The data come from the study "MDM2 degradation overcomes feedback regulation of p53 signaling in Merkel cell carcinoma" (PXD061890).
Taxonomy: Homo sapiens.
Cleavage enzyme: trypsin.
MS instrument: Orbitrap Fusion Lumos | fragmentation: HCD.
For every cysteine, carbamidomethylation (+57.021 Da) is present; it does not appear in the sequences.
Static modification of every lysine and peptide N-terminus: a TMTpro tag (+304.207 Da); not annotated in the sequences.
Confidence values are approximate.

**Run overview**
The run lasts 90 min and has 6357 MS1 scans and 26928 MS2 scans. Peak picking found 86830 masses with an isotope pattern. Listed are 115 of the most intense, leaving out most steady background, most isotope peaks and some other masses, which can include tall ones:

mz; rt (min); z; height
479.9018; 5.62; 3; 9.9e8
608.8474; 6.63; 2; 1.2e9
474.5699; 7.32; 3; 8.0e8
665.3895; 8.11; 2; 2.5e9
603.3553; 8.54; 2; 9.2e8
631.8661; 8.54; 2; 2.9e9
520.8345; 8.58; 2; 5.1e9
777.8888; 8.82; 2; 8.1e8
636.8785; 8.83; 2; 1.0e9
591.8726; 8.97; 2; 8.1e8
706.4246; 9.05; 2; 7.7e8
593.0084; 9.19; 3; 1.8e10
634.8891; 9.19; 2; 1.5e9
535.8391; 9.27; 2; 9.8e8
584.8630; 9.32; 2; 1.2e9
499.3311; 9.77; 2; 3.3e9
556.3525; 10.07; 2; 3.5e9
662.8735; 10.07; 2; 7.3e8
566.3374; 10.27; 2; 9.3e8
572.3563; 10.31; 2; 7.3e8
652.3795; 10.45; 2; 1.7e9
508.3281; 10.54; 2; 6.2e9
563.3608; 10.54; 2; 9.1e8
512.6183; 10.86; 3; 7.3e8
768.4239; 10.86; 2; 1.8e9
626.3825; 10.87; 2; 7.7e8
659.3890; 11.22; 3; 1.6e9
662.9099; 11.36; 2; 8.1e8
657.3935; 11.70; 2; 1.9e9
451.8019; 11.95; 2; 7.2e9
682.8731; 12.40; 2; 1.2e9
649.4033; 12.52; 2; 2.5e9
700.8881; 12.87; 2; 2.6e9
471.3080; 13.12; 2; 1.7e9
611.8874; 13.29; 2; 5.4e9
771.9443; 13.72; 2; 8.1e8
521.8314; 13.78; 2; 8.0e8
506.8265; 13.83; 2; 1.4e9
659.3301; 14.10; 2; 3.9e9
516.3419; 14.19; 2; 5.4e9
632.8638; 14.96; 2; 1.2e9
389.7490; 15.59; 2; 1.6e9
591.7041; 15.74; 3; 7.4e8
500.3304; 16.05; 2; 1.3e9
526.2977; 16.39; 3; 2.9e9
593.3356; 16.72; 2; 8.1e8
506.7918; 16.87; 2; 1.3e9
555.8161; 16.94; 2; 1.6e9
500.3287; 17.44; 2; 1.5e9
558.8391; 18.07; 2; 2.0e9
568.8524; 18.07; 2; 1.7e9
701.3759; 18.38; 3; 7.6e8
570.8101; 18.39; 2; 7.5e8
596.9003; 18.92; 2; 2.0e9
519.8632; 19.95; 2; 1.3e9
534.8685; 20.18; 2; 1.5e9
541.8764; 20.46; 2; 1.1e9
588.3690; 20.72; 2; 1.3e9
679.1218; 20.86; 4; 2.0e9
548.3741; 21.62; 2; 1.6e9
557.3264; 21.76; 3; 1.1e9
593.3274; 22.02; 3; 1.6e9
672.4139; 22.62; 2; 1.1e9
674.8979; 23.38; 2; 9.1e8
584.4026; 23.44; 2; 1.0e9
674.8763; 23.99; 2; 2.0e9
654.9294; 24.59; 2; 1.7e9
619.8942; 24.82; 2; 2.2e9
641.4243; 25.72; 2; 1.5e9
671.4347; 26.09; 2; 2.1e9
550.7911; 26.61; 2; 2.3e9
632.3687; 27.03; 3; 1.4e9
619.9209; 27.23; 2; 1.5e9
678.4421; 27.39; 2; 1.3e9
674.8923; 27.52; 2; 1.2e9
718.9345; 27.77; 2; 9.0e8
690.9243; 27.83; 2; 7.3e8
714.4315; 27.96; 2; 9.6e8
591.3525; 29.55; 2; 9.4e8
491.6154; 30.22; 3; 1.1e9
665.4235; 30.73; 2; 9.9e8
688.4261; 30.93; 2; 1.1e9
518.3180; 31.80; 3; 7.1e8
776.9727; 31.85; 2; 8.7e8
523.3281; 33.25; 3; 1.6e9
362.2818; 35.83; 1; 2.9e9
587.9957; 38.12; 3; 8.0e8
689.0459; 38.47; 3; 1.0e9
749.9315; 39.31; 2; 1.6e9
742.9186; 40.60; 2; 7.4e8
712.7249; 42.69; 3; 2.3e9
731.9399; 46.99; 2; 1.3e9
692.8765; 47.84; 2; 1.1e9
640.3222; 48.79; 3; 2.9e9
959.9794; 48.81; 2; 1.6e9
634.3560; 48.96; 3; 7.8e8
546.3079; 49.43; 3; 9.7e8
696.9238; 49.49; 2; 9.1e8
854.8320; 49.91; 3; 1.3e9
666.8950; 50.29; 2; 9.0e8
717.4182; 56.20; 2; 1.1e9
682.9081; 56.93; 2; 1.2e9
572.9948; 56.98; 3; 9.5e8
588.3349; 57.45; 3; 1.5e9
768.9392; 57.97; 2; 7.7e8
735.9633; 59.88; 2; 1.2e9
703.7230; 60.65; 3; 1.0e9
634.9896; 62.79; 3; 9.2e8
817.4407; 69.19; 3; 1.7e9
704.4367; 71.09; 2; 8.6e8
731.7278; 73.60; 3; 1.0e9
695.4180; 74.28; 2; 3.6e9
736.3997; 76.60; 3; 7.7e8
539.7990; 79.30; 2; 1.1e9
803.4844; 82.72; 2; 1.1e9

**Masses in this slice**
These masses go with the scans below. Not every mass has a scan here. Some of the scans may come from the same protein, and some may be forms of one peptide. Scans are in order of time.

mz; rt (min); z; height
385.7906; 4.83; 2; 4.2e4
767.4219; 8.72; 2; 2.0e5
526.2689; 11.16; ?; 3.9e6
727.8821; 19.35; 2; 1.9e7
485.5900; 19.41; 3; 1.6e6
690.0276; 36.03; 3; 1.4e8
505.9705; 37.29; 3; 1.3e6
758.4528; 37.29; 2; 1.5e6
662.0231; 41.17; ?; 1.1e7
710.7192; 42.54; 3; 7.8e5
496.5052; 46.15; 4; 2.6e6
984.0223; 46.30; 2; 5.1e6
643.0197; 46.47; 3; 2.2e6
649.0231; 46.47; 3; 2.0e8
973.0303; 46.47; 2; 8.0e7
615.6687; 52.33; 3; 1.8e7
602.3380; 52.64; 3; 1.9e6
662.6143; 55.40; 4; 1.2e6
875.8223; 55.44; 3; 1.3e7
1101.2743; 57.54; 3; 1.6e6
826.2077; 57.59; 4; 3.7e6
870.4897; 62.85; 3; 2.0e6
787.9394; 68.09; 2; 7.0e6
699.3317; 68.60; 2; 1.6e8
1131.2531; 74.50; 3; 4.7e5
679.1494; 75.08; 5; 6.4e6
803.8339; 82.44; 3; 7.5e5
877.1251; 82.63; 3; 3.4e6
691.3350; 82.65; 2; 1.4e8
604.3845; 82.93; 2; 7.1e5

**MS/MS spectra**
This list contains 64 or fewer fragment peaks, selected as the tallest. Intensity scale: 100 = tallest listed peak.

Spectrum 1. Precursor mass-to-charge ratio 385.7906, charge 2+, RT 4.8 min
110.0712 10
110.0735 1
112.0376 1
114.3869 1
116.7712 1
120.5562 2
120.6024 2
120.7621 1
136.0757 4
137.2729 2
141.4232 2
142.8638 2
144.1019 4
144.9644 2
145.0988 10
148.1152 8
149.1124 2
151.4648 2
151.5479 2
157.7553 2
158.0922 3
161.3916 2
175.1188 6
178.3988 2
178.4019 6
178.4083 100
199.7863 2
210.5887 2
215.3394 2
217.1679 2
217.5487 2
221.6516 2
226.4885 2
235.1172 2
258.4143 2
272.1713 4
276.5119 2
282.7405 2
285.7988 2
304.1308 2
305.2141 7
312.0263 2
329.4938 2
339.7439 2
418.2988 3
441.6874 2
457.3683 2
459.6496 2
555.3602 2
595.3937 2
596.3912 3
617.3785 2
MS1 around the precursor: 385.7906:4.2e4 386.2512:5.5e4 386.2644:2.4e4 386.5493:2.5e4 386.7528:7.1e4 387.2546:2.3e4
Interpretation: no peptide assigned

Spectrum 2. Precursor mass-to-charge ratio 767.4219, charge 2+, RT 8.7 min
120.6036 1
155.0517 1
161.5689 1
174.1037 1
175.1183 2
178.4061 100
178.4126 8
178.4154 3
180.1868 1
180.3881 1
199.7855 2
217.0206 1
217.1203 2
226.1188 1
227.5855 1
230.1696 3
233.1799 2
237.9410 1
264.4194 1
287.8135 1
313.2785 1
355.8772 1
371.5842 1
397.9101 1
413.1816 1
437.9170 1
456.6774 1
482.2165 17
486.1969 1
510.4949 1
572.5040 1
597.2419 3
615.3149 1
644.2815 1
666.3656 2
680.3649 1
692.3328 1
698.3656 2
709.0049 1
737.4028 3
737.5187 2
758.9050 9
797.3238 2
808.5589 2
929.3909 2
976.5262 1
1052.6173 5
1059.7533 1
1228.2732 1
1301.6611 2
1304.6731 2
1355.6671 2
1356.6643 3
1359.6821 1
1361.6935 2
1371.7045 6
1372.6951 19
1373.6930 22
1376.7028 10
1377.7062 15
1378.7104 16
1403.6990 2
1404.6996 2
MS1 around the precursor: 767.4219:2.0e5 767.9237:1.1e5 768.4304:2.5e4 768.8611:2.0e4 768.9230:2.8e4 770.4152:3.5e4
Interpretation: KAEDCFR
Reliability: 90%
Protein: Xaa-Arg dipeptidase (PM20D2, Q8IYS1)
Interpreted peaks:
175.12	y(1)
482.22	y(3)
597.24	y(4)
797.32	y(6)
737.52	b(1)
808.56	b(2)
1052.62	b(4)
680.36	b(6)^2+
758.91	prec-NH3^2+

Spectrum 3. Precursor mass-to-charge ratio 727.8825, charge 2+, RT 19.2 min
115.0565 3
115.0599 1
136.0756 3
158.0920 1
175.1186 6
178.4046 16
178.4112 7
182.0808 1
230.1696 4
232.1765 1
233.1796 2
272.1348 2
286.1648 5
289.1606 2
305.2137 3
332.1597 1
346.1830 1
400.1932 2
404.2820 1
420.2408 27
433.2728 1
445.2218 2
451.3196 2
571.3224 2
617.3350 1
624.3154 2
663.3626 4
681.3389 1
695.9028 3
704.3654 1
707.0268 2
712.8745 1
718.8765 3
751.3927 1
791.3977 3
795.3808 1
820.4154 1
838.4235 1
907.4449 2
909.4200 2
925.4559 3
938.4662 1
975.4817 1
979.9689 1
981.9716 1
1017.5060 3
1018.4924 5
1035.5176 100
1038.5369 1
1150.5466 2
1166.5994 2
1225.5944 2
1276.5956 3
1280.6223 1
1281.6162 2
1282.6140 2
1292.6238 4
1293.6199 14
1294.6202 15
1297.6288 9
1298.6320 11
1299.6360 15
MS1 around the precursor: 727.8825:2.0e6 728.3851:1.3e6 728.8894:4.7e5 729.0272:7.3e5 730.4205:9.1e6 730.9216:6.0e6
Interpretation: DPFSSSLQNR
Reliability: 99%
Protein: ATP-dependent RNA helicase DHX30 (DHX30, Q7L2E3)
Interpreted peaks:
175.12	y(1)
289.16	y(2)
617.34	y(5)
704.37	y(6)
791.40	y(7)
938.47	y(8)
1035.52	y(9)
420.24	b(1)
751.39	b(4)
838.42	b(5)
925.46	b(6)
1038.54	b(7)
1166.60	b(8)
158.09	y(1)-NH3
272.13	y(2)-NH3
400.19	y(3)-NH3
1017.51	y(9)-H2O
1018.49	y(9)-NH3
820.42	b(5)-H2O
907.44	b(6)-H2O
718.88	prec-H2O^2+
332.16	internal PFS
305.21	whole tag

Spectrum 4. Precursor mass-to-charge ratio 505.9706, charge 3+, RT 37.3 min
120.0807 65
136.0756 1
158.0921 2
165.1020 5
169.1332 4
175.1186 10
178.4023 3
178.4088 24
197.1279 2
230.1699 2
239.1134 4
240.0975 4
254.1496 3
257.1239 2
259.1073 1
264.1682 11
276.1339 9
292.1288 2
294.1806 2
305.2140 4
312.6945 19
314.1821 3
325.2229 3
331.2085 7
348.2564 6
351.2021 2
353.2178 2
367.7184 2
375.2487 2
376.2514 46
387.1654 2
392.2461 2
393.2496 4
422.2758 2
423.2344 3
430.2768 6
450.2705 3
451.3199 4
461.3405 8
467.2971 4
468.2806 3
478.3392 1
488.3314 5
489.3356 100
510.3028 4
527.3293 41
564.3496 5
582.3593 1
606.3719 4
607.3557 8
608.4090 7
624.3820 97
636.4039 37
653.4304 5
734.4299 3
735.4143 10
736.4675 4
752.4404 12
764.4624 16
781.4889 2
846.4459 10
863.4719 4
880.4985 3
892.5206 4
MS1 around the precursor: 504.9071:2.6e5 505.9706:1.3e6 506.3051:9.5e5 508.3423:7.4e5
Interpretation: AIFQQPPVGVR
Reliability: 99%
Protein: ATP-dependent RNA helicase DHX30 (DHX30, Q7L2E3)
Interpreted peaks:
175.12	y(1)
331.21	y(3)
430.28	y(4)
527.33	y(5)
264.17	y(5)^2+
624.38	y(6)
312.69	y(6)^2+
752.44	y(7)
880.50	y(8)
376.25	b(1)
489.34	b(2)
636.40	b(3)
764.46	b(4)
892.52	b(5)
158.09	y(1)-NH3
314.18	y(3)-NH3
510.30	y(5)-NH3
607.36	y(6)-NH3
735.41	y(7)-NH3
863.47	y(8)-NH3
348.26	a(1)
461.34	a(2)
608.41	a(3)
736.47	a(4)
169.13	internal PV-CO
197.13	internal PV
254.15	internal PVG
257.12	internal QQ
276.13	internal FQ
294.18	internal PPV
351.20	internal PPVG
353.22	internal PVGV
450.27	internal PPVGV
120.08	imm. F
305.21	whole tag

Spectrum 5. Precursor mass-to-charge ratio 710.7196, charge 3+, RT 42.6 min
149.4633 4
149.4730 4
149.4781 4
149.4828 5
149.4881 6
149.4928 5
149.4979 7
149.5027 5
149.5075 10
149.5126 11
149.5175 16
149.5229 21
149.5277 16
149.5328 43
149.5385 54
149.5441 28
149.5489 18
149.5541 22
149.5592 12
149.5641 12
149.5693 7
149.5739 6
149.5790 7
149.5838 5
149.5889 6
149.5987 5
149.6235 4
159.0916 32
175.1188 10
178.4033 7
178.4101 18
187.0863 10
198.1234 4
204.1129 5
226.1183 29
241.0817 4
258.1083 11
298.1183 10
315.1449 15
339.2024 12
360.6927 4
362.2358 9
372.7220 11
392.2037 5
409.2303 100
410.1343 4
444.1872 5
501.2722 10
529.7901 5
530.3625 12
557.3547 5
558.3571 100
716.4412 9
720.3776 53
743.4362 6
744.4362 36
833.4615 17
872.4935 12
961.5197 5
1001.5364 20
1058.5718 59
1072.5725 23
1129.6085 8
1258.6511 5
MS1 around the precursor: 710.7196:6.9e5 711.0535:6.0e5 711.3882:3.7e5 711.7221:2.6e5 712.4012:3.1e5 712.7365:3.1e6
Interpretation: GPVWQEAPQLPVDPHR
Reliability: 99%
Protein: ATP-dependent RNA helicase DHX30 (DHX30, Q7L2E3)
Interpreted peaks:
175.12	y(1)
409.23	y(3)
720.38	y(6)
360.69	y(6)^2+
833.46	y(7)
961.52	y(8)
1058.57	y(9)
529.79	y(9)^2+
1129.61	y(10)
1258.65	y(11)
362.24	b(1)
558.36	b(3)
744.44	b(4)
872.49	b(5)
1001.54	b(6)
1072.57	b(7)
392.20	y(3)-NH3
530.36	a(3)
716.44	a(4)
198.12	internal PQ-CO
226.12	internal PQ
258.11	internal QE
315.14	internal WQ
339.20	internal PQL
444.19	internal WQE
159.09	imm. W

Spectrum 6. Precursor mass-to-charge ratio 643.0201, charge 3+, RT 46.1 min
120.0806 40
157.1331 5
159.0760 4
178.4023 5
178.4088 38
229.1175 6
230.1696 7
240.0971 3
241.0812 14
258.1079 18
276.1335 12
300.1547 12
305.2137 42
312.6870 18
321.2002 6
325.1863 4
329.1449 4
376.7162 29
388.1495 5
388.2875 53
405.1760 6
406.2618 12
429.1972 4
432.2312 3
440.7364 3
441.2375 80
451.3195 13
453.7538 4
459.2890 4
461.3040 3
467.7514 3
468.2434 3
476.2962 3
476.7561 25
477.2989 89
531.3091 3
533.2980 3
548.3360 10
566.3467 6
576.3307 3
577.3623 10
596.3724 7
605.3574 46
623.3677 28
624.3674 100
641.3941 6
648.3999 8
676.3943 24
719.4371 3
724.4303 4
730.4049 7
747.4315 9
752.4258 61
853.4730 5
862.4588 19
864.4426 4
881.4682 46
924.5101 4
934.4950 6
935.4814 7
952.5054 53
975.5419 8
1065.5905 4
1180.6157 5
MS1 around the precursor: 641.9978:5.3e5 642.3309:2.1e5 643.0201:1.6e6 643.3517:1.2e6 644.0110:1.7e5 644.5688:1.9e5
Interpretation: unknown

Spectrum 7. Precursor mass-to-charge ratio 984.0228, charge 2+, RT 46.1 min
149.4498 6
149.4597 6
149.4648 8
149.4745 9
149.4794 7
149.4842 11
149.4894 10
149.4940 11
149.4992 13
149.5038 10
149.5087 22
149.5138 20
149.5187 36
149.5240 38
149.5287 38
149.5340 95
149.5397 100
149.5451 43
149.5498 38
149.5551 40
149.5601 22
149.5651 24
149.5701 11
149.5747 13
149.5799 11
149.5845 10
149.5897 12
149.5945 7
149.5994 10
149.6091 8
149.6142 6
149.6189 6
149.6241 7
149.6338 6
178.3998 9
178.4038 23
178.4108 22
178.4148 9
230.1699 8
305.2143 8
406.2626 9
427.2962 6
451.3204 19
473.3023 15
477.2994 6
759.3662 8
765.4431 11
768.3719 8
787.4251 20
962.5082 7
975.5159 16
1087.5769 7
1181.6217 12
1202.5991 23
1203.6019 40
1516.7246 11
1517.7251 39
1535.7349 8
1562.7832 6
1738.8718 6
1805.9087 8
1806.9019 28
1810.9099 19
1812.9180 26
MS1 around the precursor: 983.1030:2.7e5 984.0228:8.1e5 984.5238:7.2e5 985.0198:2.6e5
Interpretation: unassigned

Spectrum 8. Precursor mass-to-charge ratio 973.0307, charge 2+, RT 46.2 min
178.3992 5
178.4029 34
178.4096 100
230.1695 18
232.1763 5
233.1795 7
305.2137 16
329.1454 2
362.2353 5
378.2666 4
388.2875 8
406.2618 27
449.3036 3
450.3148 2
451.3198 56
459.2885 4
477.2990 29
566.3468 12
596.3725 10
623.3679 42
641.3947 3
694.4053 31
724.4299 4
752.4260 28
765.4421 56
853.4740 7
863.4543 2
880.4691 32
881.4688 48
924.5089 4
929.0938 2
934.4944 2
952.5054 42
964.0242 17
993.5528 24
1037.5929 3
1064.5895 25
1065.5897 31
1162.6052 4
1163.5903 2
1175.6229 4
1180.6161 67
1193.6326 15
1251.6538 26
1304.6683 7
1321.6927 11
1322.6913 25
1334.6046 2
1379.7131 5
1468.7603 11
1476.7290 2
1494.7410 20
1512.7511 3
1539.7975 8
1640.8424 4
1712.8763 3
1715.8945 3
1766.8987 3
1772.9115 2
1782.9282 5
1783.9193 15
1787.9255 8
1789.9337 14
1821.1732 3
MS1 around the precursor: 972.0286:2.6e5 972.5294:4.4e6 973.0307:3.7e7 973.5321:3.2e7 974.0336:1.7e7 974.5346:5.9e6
Interpretation: TAFQEALDAAGDK
Reliability: 99%
Protein: Thioredoxin (TXN, P10599)
Interpreted peaks:
451.32	y(1)
566.35	y(2)
623.37	y(3)
694.41	y(4)
765.44	y(5)
880.47	y(6)
993.55	y(7)
1064.59	y(8)
1193.63	y(9)
1321.69	y(10)
1468.76	y(11)
1539.80	y(12)
406.26	b(1)
477.30	b(2)
752.43	b(4)
881.47	b(5)
952.51	b(6)
1065.59	b(7)
1180.62	b(8)
1251.65	b(9)
1322.69	b(10)
1379.71	b(11)
1494.74	b(12)
1175.62	y(9)-H2O
459.29	b(2)-H2O
863.45	b(5)-H2O
934.49	b(6)-H2O
1162.61	b(8)-H2O
1163.59	b(8)-NH3
1304.67	b(10)-H2O
1476.73	b(12)-H2O
378.27	a(1)
449.30	a(2)
596.37	a(3)
724.43	a(4)
853.47	a(5)
924.51	a(6)
1037.59	a(7)
964.02	prec-H2O^2+
329.15	internal QEA
305.21	whole tag

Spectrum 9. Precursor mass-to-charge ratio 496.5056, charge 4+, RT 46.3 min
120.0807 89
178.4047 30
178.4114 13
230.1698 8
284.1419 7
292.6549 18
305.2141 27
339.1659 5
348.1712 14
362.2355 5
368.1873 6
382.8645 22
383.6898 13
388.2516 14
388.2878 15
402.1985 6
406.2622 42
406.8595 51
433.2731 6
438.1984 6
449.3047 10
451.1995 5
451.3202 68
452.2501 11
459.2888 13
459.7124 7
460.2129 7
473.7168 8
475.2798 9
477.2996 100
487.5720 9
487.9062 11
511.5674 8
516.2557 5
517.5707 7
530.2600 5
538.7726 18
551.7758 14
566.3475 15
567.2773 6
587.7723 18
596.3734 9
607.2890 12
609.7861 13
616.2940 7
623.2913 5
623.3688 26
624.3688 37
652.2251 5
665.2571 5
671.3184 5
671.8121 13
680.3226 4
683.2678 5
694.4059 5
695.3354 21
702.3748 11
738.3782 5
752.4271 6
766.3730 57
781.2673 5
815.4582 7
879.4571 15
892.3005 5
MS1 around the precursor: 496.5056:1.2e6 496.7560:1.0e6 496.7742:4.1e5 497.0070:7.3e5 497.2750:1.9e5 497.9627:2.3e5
Relative to scan 8, this peptide measures about 37.95 Da heavier. Recurring here: that scan's b(1), b(2), b(4), y(1), y(2), y(3) and y(4).
Interpretation: TAFQEALDAAGDK, carrying a calcium ion in place of two protons (+37.947 Da) at an undetermined site
Reliability: 90%
Protein: Thioredoxin (TXN, P10599)
Interpreted peaks:
451.32	y(1)
566.35	y(2)
623.37	y(3)
694.41	y(4)
459.71	y(6)^2+
516.26	y(7)^2+
551.78	y(8)^2+
616.29	y(9)^2+
680.32	y(10)^2+
406.26	b(1)
477.30	b(2)
624.37	b(3)
752.43	b(4)
451.20	y(6)-NH3^2+
607.29	y(9)-H2O^2+
671.32	y(10)-H2O^2+
671.81	y(10)-NH3^2+
459.29	b(2)-H2O
449.30	a(2)
596.37	a(3)
120.08	imm. F
305.21	whole tag
460.21	y(6)^2+ 13C

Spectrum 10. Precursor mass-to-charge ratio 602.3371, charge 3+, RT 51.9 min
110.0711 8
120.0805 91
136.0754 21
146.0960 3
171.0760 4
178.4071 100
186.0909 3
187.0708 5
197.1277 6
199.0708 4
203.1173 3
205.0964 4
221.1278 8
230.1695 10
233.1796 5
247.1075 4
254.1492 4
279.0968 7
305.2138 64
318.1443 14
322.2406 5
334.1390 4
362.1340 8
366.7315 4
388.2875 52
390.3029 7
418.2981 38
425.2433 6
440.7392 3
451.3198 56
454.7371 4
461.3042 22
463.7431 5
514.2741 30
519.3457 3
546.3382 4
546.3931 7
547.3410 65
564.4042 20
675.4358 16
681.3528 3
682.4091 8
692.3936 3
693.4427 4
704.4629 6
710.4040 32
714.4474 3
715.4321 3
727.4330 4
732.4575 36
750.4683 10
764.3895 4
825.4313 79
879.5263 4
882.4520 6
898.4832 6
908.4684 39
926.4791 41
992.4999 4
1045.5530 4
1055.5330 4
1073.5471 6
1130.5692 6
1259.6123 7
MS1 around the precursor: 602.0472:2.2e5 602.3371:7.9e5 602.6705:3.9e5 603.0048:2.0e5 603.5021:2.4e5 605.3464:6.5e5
Interpretation: IEYDTFGE(-18.01)LK
Reliability: 90%
Protein: Fumarate hydratase, mitochondrial (FH, P07954)
Interpreted peaks:
451.32	y(1)
564.40	y(2)
675.44	y(3)
732.46	y(4)
366.73	y(4)^2+
879.53	y(5)
418.30	b(1)
547.34	b(2)
710.40	b(3)
825.43	b(4)
926.48	b(5)
1073.55	b(6)
1130.57	b(7)
546.39	y(2)-H2O
714.45	y(4)-H2O
715.43	y(4)-NH3
692.39	b(3)-H2O
908.47	b(5)-H2O
1055.53	b(6)-H2O
390.30	a(1)
519.35	a(2)
682.41	a(3)
898.48	a(5)
1045.55	a(6)
205.10	internal FG
279.10	internal YD
120.08	imm. F
136.08	imm. Y
305.21	whole tag

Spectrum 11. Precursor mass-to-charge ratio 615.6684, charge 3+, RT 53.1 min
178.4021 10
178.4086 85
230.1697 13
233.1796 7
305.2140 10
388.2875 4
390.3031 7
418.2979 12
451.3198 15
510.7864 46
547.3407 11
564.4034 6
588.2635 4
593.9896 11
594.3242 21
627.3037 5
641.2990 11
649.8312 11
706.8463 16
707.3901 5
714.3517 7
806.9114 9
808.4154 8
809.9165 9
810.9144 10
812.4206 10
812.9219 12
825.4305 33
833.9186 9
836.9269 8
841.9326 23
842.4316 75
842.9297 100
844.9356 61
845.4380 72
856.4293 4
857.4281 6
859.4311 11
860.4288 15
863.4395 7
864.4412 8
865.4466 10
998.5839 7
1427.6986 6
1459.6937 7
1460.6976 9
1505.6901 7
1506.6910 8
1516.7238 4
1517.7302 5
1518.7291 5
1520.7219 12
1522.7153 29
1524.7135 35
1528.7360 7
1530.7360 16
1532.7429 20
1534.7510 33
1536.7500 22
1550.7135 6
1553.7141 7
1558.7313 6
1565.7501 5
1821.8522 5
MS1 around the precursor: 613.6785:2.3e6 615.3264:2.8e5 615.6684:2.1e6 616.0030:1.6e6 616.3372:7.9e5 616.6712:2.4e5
Interpretation: IEYDTFGELK, carrying a sodium ion in place of a proton (+21.982 Da) at an undetermined site
Reliability: 35%
Protein: Fumarate hydratase, mitochondrial (FH, P07954), if the peptide is right
Interpreted peaks:
451.32	y(1)
564.40	y(2)
510.79	y(6)^2+
649.83	y(8)^2+
1427.70	y(9)
714.35	y(9)^2+
418.30	b(1)
547.34	b(2)
825.43	b(4)
390.30	a(1)
305.21	whole tag

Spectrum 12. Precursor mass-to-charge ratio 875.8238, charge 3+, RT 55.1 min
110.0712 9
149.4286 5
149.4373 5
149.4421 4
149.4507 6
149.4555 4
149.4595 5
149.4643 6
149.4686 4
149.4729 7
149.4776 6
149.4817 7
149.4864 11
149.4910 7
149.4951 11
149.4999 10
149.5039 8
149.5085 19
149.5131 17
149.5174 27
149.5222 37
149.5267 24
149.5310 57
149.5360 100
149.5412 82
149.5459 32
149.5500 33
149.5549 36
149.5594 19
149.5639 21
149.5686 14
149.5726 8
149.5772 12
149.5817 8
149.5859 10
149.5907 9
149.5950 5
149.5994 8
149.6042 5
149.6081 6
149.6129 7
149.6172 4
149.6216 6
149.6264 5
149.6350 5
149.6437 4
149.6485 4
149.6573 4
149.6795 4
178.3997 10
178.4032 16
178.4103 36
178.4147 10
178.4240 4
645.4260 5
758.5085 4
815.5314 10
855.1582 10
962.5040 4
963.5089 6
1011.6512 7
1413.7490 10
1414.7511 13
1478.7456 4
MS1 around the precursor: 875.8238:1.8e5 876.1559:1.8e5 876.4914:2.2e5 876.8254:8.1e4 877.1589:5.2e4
Interpretation: IINLGPVHPGPLSPEPQPM(+15.99)GVR
Reliability: 60%
Protein: Type 1 phosphatidylinositol 4,5-bisphosphate 4-phosphatase (PIP4P1, Q86T03), if the peptide is right
Interpreted peaks:
645.43	b(3)
758.51	b(4)
815.53	b(5)
1011.65	b(7)
962.50	y(9)-CH4SO
1413.75	y(14)-CH4SO
110.07	imm. H
1414.75	y(14)-CH4SO 13C

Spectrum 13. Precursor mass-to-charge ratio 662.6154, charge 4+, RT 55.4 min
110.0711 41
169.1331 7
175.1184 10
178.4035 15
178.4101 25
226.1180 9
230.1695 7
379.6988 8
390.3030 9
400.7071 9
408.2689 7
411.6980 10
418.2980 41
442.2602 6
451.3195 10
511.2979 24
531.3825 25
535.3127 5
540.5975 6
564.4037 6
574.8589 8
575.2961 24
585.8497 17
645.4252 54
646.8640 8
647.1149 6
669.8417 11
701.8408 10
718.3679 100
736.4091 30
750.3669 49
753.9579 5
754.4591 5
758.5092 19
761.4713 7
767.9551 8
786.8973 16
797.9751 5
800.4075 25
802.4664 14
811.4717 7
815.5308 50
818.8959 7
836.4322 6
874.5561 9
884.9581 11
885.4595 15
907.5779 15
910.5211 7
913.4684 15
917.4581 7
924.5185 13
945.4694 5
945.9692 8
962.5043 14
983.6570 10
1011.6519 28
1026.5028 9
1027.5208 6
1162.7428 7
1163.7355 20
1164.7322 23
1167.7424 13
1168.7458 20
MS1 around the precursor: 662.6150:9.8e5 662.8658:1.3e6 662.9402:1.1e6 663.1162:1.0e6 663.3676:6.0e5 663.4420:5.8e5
Interpretation: none found

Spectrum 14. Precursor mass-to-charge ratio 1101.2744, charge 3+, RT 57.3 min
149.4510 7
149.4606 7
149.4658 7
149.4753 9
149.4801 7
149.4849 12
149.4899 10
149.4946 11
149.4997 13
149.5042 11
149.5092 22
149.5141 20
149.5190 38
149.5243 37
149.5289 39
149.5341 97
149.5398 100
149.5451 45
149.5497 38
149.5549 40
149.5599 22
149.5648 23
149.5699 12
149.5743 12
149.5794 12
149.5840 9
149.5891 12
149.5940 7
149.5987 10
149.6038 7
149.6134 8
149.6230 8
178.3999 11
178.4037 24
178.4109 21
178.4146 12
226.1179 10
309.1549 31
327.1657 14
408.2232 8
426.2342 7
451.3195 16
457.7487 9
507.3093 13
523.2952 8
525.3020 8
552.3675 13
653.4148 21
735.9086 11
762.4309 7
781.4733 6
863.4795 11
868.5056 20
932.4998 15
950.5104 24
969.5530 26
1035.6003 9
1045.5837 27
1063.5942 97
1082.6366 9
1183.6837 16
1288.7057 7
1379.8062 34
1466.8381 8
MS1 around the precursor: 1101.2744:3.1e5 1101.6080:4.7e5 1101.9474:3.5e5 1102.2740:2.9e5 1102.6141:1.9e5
Interpretation: TTPSATSLPQTVVM(+15.99)TSPVTLTSQTTK
Reliability: 99%
Protein: Cyclic AMP-dependent transcription factor ATF-1 (ATF1, P18846)
Interpreted peaks:
451.32	y(1)
552.37	y(2)
653.41	y(3)
781.47	y(4)
868.51	y(5)
969.55	y(6)
1082.64	y(7)
1183.68	y(8)
1379.81	y(10)
1466.84	y(11)
507.31	b(2)
762.43	b(5)
863.48	b(6)
950.51	b(7)
1063.59	b(8)
1288.71	b(10)
932.50	b(7)-H2O
1045.58	b(8)-H2O
1035.60	a(8)
309.15	internal PQT-H2O
327.17	internal PQT
426.23	internal SLPQ
525.30	internal PQTVV

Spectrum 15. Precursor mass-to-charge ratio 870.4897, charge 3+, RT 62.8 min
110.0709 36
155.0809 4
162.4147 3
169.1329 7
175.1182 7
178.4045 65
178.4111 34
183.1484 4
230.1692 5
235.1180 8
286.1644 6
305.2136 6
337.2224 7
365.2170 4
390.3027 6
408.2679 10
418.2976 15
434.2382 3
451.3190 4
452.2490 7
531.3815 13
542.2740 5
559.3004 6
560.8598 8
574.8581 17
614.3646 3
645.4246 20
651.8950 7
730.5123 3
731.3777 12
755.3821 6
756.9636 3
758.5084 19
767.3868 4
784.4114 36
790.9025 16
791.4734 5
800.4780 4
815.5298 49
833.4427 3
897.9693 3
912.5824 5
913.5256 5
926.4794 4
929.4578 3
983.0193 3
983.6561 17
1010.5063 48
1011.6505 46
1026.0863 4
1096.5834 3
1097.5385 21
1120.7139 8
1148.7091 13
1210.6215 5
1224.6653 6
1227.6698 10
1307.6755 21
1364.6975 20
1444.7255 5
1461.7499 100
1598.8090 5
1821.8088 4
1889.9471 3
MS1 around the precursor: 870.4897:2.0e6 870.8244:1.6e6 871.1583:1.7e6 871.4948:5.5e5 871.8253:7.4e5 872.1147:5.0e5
Interpretation: IINLGPVHPGPLSPEPQPMGVR
Reliability: 99%
Protein: Type 1 phosphatidylinositol 4,5-bisphosphate 4-phosphatase (PIP4P1, Q86T03)
Interpreted peaks:
175.12	y(1)
559.30	y(5)
784.41	y(7)
1010.51	y(9)
1097.54	y(10)
1210.62	y(11)
1307.68	y(12)
1364.70	y(13)
1461.75	y(14)
731.38	y(14)^2+
1598.81	y(15)
897.97	y(17)^2+
926.48	y(18)^2+
983.02	y(19)^2+
1096.58	y(21)^2+
418.30	b(1)
531.38	b(2)
645.42	b(3)
758.51	b(4)
815.53	b(5)
912.58	b(6)
1011.65	b(7)
1148.71	b(8)
574.86	b(8)^2+
651.90	b(10)^2+
756.96	b(12)^2+
800.48	b(13)^2+
913.53	b(15)^2+
1026.09	b(17)^2+
542.27	y(5)-NH3
767.39	y(7)-NH3
1444.73	y(14)-NH3
790.90	y(15)-H2O^2+
791.47	b(13)-H2O^2+
390.30	a(1)
730.51	a(4)
983.66	a(7)
1120.71	a(8)
155.08	internal GP
235.12	internal HP
365.22	internal PGPL
452.25	internal PGPLS
110.07	imm. H
305.21	whole tag

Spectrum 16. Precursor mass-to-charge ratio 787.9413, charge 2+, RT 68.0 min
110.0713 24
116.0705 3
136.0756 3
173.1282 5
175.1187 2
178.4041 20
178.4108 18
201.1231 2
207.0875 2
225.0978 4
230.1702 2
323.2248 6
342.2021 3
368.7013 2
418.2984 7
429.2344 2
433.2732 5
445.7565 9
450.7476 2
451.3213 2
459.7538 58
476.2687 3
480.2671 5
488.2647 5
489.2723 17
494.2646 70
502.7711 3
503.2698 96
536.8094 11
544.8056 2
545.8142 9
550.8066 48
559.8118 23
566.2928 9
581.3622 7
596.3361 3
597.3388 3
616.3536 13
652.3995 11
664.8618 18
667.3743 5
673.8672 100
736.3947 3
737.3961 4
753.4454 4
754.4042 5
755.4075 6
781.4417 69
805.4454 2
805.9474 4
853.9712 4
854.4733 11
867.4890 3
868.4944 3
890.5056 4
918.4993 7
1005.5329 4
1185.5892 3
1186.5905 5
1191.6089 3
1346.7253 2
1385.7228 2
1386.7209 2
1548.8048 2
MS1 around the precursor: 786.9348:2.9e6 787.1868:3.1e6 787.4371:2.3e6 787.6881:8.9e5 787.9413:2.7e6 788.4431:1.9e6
Interpretation: LYAEHSLLDLP
Reliability: 99%
Protein: Ceramide-1-phosphate transfer protein (CPTP, Q5TA50)
Interpreted peaks:
116.07	y(1)
418.30	b(1)
581.36	b(2)
652.40	b(3)
781.44	b(4)
918.50	b(5)
459.75	b(5)^2+
1005.53	b(6)
503.27	b(6)^2+
559.81	b(7)^2+
616.35	b(8)^2+
1346.73	b(9)
673.87	b(9)^2+
450.75	b(5)-H2O^2+
494.26	b(6)-H2O^2+
550.81	b(7)-H2O^2+
664.86	b(9)-H2O^2+
753.45	a(4)
890.51	a(5)
173.13	internal SL-CO
201.12	internal SL
207.09	internal HS-H2O
225.10	internal HS
342.20	internal LLD
429.23	internal SLLD
110.07	imm. H
136.08	imm. Y

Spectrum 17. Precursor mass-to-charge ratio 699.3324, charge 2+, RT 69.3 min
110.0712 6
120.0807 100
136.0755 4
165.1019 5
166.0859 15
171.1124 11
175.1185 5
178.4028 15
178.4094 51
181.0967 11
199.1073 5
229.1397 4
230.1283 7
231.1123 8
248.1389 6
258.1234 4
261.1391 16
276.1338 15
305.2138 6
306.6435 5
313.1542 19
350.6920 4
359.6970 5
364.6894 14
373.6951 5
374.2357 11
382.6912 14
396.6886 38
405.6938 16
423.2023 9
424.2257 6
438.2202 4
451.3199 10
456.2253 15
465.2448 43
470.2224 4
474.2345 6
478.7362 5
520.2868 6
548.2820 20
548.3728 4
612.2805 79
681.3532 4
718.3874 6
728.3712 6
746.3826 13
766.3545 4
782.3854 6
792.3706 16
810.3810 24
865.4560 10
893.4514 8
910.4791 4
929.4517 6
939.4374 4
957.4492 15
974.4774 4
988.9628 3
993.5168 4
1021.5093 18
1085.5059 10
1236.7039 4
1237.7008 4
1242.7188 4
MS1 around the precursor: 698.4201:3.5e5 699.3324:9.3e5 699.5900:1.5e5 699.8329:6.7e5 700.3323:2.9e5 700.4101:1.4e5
Interpretation: CM(+15.99)PTFQFF
Reliability: 99%
Protein: Thioredoxin (TXN, P10599)
Interpreted peaks:
166.09	y(1)
313.15	y(2)
465.24	b(1)
612.28	b(2)
810.38	b(4)
957.45	b(5)
1085.51	b(6)
423.20	y(3)-H2O
548.28	b(2)-CH4SO
746.38	b(4)-CH4SO
792.37	b(4)-H2O
893.45	b(5)-CH4SO
939.44	b(5)-H2O
1021.51	b(6)-CH4SO
782.39	a(4)
929.45	a(5)
171.11	internal PT-CO
181.10	internal PT-H2O
199.11	internal PT
248.14	internal FQ-CO
276.13	internal FQ
474.23	internal PTFQ
120.08	imm. F
305.21	whole tag

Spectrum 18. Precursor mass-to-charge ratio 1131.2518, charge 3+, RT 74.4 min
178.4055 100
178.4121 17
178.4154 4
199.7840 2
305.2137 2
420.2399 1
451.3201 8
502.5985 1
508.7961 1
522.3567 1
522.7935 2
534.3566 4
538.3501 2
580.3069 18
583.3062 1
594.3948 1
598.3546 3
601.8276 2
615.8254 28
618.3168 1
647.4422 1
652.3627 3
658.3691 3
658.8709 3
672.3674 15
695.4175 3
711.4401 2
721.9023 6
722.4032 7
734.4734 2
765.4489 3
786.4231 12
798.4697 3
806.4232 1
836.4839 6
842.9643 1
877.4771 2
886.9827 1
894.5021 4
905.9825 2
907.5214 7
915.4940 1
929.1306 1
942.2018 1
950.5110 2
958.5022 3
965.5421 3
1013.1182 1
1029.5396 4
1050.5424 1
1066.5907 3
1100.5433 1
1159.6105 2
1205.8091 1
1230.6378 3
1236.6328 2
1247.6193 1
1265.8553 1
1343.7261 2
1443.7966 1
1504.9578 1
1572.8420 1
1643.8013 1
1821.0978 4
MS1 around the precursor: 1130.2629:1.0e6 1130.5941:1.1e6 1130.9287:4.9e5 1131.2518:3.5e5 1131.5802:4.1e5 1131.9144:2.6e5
Interpretation: FEALAAHDALVELSGAM(+15.99)NTTACSLM(+15.99)K
Reliability: 90%
Protein: Fumarate hydratase, mitochondrial (FH, P07954)
Interpreted peaks:
451.32	y(1)
598.35	y(2)
711.44	y(3)
798.47	y(4)
958.50	y(5)
1029.54	y(6)
652.36	b(3)
765.45	b(4)
836.48	b(5)
907.52	b(6)
522.79	b(7)^2+
1159.61	b(8)
580.31	b(8)^2+
1230.64	b(9)
615.83	b(9)^2+
1343.73	b(10)
672.37	b(10)^2+
721.90	b(11)^2+
786.42	b(12)^2+
842.96	b(13)^2+
950.51	b(16)^2+
534.36	y(2)-CH4SO
647.44	y(3)-CH4SO
734.47	y(4)-CH4SO
894.50	y(5)-CH4SO
965.54	y(6)-CH4SO
1066.59	y(7)-CH4SO
1643.80	y(13)-CH4SO
877.48	b(14)-H2O^2+
905.98	b(15)-H2O^2+
305.21	whole tag
722.40	b(11)^2+ 13C

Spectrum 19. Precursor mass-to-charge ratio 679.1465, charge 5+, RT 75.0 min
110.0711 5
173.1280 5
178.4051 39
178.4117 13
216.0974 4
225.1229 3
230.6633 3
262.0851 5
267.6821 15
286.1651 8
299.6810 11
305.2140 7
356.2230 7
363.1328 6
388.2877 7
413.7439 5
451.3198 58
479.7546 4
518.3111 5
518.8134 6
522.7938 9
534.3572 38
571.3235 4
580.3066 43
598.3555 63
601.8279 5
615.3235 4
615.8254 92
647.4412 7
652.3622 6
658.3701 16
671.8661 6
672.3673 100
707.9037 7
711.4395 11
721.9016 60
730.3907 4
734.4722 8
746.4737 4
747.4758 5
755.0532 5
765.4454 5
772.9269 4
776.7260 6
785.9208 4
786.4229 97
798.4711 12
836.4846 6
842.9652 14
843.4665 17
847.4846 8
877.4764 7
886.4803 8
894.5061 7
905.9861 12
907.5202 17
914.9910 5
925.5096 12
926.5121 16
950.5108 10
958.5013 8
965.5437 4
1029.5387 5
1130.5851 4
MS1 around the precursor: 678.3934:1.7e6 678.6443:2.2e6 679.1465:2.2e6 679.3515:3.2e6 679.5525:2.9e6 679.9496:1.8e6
The same neutral mass as scan 18, in a different charge state. The peaks in common include scan 18's b(13)^2+, b(16)^2+, y(1), y(2), y(3), y(4), y(5) and y(6).
Interpretation: FEALAAHDALVELSGAM(+15.99)NTTACSLM(+15.99)K
Reliability: 90%
Protein: Fumarate hydratase, mitochondrial (FH, P07954)
Interpreted peaks:
451.32	y(1)
598.36	y(2)
299.68	y(2)^2+
711.44	y(3)
356.22	y(3)^2+
798.47	y(4)
958.50	y(5)
479.75	y(5)^2+
1029.54	y(6)
1130.59	y(7)
652.36	b(3)
765.45	b(4)
836.48	b(5)
907.52	b(6)
522.79	b(7)^2+
580.31	b(8)^2+
615.83	b(9)^2+
672.37	b(10)^2+
721.90	b(11)^2+
786.42	b(12)^2+
842.97	b(13)^2+
886.48	b(14)^2+
914.99	b(15)^2+
950.51	b(16)^2+
534.36	y(2)-CH4SO
267.68	y(2)-CH4SO^2+
647.44	y(3)-CH4SO
734.47	y(4)-CH4SO
894.51	y(5)-CH4SO
965.54	y(6)-CH4SO
877.48	b(14)-H2O^2+
905.99	b(15)-H2O^2+
216.10	internal NT
262.09	internal M(+15.99)N
363.13	internal M(+15.99)NT
110.07	imm. H
305.21	whole tag
843.47	b(13)^2+ 13C

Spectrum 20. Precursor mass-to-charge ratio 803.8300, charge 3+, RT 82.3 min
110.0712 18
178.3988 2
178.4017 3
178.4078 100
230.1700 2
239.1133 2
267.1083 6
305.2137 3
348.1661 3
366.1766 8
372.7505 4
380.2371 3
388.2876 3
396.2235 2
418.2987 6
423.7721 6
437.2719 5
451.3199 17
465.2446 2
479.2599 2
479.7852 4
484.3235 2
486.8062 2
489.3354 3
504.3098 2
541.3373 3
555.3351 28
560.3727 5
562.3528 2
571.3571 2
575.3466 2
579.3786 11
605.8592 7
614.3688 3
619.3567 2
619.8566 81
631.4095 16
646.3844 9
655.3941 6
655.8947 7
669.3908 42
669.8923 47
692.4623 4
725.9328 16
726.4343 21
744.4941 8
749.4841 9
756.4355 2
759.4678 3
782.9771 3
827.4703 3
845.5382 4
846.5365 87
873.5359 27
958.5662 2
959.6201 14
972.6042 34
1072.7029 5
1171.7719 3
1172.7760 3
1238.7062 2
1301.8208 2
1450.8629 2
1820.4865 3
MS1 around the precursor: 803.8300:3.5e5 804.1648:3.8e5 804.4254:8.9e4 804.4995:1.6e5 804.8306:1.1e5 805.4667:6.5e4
Interpretation: IAAAIEVHEVLLPGLQK
Reliability: 99%
Protein: Fumarate hydratase, mitochondrial (FH, P07954)
Interpreted peaks:
451.32	y(1)
579.38	y(2)
692.46	y(3)
749.48	y(4)
846.54	y(5)
423.77	y(5)^2+
959.62	y(6)
1072.70	y(7)
1171.77	y(8)
418.30	b(1)
489.34	b(2)
560.37	b(3)
631.41	b(4)
744.49	b(5)
873.54	b(6)
972.60	b(7)
555.34	b(8)^2+
1238.71	b(9)
619.86	b(9)^2+
669.39	b(10)^2+
1450.86	b(11)
725.93	b(11)^2+
562.35	y(2)-NH3
845.54	a(6)
239.11	internal HE-CO
267.11	internal HE
348.17	internal EVH-H2O
366.18	internal EVH
396.22	internal PGLQ
465.24	internal VHEV
479.26	internal IEVH
110.07	imm. H
305.21	whole tag
669.89	b(10)^2+ 13C
726.43	b(11)^2+ 13C
1172.78	y(8) 13C

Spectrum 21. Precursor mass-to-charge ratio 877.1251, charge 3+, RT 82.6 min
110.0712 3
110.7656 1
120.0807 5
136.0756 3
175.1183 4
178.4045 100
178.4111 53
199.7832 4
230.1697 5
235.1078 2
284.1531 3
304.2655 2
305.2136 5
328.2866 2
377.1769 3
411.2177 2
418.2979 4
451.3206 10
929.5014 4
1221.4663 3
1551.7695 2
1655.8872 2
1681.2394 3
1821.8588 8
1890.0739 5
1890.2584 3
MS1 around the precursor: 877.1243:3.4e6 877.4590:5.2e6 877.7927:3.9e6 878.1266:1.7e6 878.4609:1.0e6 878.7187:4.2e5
Interpretation: unknown

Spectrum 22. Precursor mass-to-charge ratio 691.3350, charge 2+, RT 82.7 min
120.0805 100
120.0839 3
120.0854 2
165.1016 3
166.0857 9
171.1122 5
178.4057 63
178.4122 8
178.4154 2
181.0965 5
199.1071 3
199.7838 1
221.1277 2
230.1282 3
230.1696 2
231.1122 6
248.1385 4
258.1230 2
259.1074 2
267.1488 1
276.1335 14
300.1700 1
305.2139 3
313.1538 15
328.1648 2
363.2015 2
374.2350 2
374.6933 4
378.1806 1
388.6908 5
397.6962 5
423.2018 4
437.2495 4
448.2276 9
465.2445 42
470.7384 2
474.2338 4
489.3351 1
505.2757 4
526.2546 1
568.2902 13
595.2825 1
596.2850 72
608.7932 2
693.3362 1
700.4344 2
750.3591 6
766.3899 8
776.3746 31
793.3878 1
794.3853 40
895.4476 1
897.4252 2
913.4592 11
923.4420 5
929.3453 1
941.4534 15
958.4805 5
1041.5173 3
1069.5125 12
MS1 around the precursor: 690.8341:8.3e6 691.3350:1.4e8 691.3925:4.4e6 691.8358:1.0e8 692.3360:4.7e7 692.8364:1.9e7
Relative to scan 17, the neutral mass is about 15.99 Da lighter. Shared peaks include scan 17's b(1), y(1) and y(2). Shifted by that mass: scan 17's b(2) to 596.29, b(4) to 794.39, b(5) to 941.45, b(6) to 1069.51.
Interpretation: CMPTFQFF
Reliability: 99%
Protein: Thioredoxin (TXN, P10599)
Interpreted peaks:
166.09	y(1)
313.15	y(2)
465.24	b(1)
596.29	b(2)
693.34	b(3)
794.39	b(4)
941.45	b(5)
1069.51	b(6)
423.20	y(3)-H2O
776.37	b(4)-H2O
923.44	b(5)-H2O
437.25	a(1)
568.29	a(2)
766.39	a(4)
913.46	a(5)
1041.52	a(6)
171.11	internal PT-CO
181.10	internal PT-H2O
199.11	internal PT
248.14	internal FQ-CO
276.13	internal FQ
474.23	internal PTFQ
120.08	imm. F
305.21	whole tag

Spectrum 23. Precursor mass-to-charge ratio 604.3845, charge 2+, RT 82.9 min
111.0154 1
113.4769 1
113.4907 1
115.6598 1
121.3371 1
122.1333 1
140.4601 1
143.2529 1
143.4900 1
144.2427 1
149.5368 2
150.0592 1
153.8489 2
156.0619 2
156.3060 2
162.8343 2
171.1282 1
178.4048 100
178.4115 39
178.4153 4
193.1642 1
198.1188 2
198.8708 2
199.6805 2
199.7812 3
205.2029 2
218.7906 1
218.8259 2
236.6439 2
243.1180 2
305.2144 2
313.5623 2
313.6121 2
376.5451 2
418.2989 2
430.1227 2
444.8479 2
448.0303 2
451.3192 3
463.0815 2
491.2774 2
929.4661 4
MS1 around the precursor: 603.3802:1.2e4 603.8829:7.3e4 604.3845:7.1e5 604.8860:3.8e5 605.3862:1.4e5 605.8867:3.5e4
Interpretation: none found

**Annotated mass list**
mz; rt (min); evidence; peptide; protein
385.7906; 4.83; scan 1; not assigned; -
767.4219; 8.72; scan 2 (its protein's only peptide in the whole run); KAEDCFR; PM20D2 (rests on one peptide)
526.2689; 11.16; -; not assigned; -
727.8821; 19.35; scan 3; DPFSSSLQNR; DHX30
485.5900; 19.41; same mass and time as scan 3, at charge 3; DPFSSSLQNR; DHX30
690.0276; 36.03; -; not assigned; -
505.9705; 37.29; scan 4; AIFQQPPVGVR; DHX30
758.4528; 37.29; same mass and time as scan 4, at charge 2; AIFQQPPVGVR; DHX30
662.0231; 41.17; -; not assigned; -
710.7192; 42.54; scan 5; GPVWQEAPQLPVDPHR; DHX30
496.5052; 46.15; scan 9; TAFQEALDAAGDK, carrying a calcium ion in place of two protons (+37.947 Da) at an undetermined site; TXN
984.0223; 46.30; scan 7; not assigned; -
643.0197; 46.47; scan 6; not assigned; -
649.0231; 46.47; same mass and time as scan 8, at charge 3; TAFQEALDAAGDK; TXN
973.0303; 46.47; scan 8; TAFQEALDAAGDK; TXN
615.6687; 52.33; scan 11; IEYDTFGELK + a sodium ion in place of a proton (+21.982 Da) (site open) (only a guess); FH, if the peptide is right
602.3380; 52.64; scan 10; IEYDTFGE(-18.01)LK; FH
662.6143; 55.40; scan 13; not assigned; -
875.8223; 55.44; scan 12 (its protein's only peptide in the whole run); IINLGPVHPGPLSPEPQPM(+15.99)GVR (uncertain); PIP4P1, if the peptide is right (rests on one peptide)
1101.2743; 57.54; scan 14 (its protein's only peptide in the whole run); TTPSATSLPQTVVM(+15.99)TSPVTLTSQTTK; ATF1 (rests on one peptide)
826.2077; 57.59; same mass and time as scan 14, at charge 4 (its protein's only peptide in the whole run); TTPSATSLPQTVVM(+15.99)TSPVTLTSQTTK; ATF1 (rests on one peptide)
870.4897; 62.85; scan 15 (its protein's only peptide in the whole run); IINLGPVHPGPLSPEPQPMGVR; PIP4P1 (rests on one peptide)
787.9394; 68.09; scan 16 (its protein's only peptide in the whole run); LYAEHSLLDLP; CPTP (rests on one peptide)
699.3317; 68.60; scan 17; CM(+15.99)PTFQFF; TXN
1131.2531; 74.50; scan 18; FEALAAHDALVELSGAM(+15.99)NTTACSLM(+15.99)K; FH
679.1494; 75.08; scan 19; FEALAAHDALVELSGAM(+15.99)NTTACSLM(+15.99)K; FH
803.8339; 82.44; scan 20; IAAAIEVHEVLLPGLQK; FH
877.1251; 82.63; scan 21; not assigned; -
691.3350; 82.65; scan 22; CMPTFQFF; TXN
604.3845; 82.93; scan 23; not assigned; -

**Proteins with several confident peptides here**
- Scans 3, 4 and 5: 3 peptides of ATP-dependent RNA helicase DHX30 (DHX30, Q7L2E3). These scans cover residues 425-440, 715-725 and 909-918 of its 1194 residues.
- Scans 8, 9, 17 and 22: 2 peptides of Thioredoxin (TXN, P10599). These scans cover residues 9-21 and 73-80 of its 105 residues.
- Scans 10, 18, 19 and 20: 3 peptides of Fumarate hydratase, mitochondrial (FH, P07954). These scans cover residues 52-61, 197-213 and 312-337 of its 510 residues. Scan 11 may belong here too.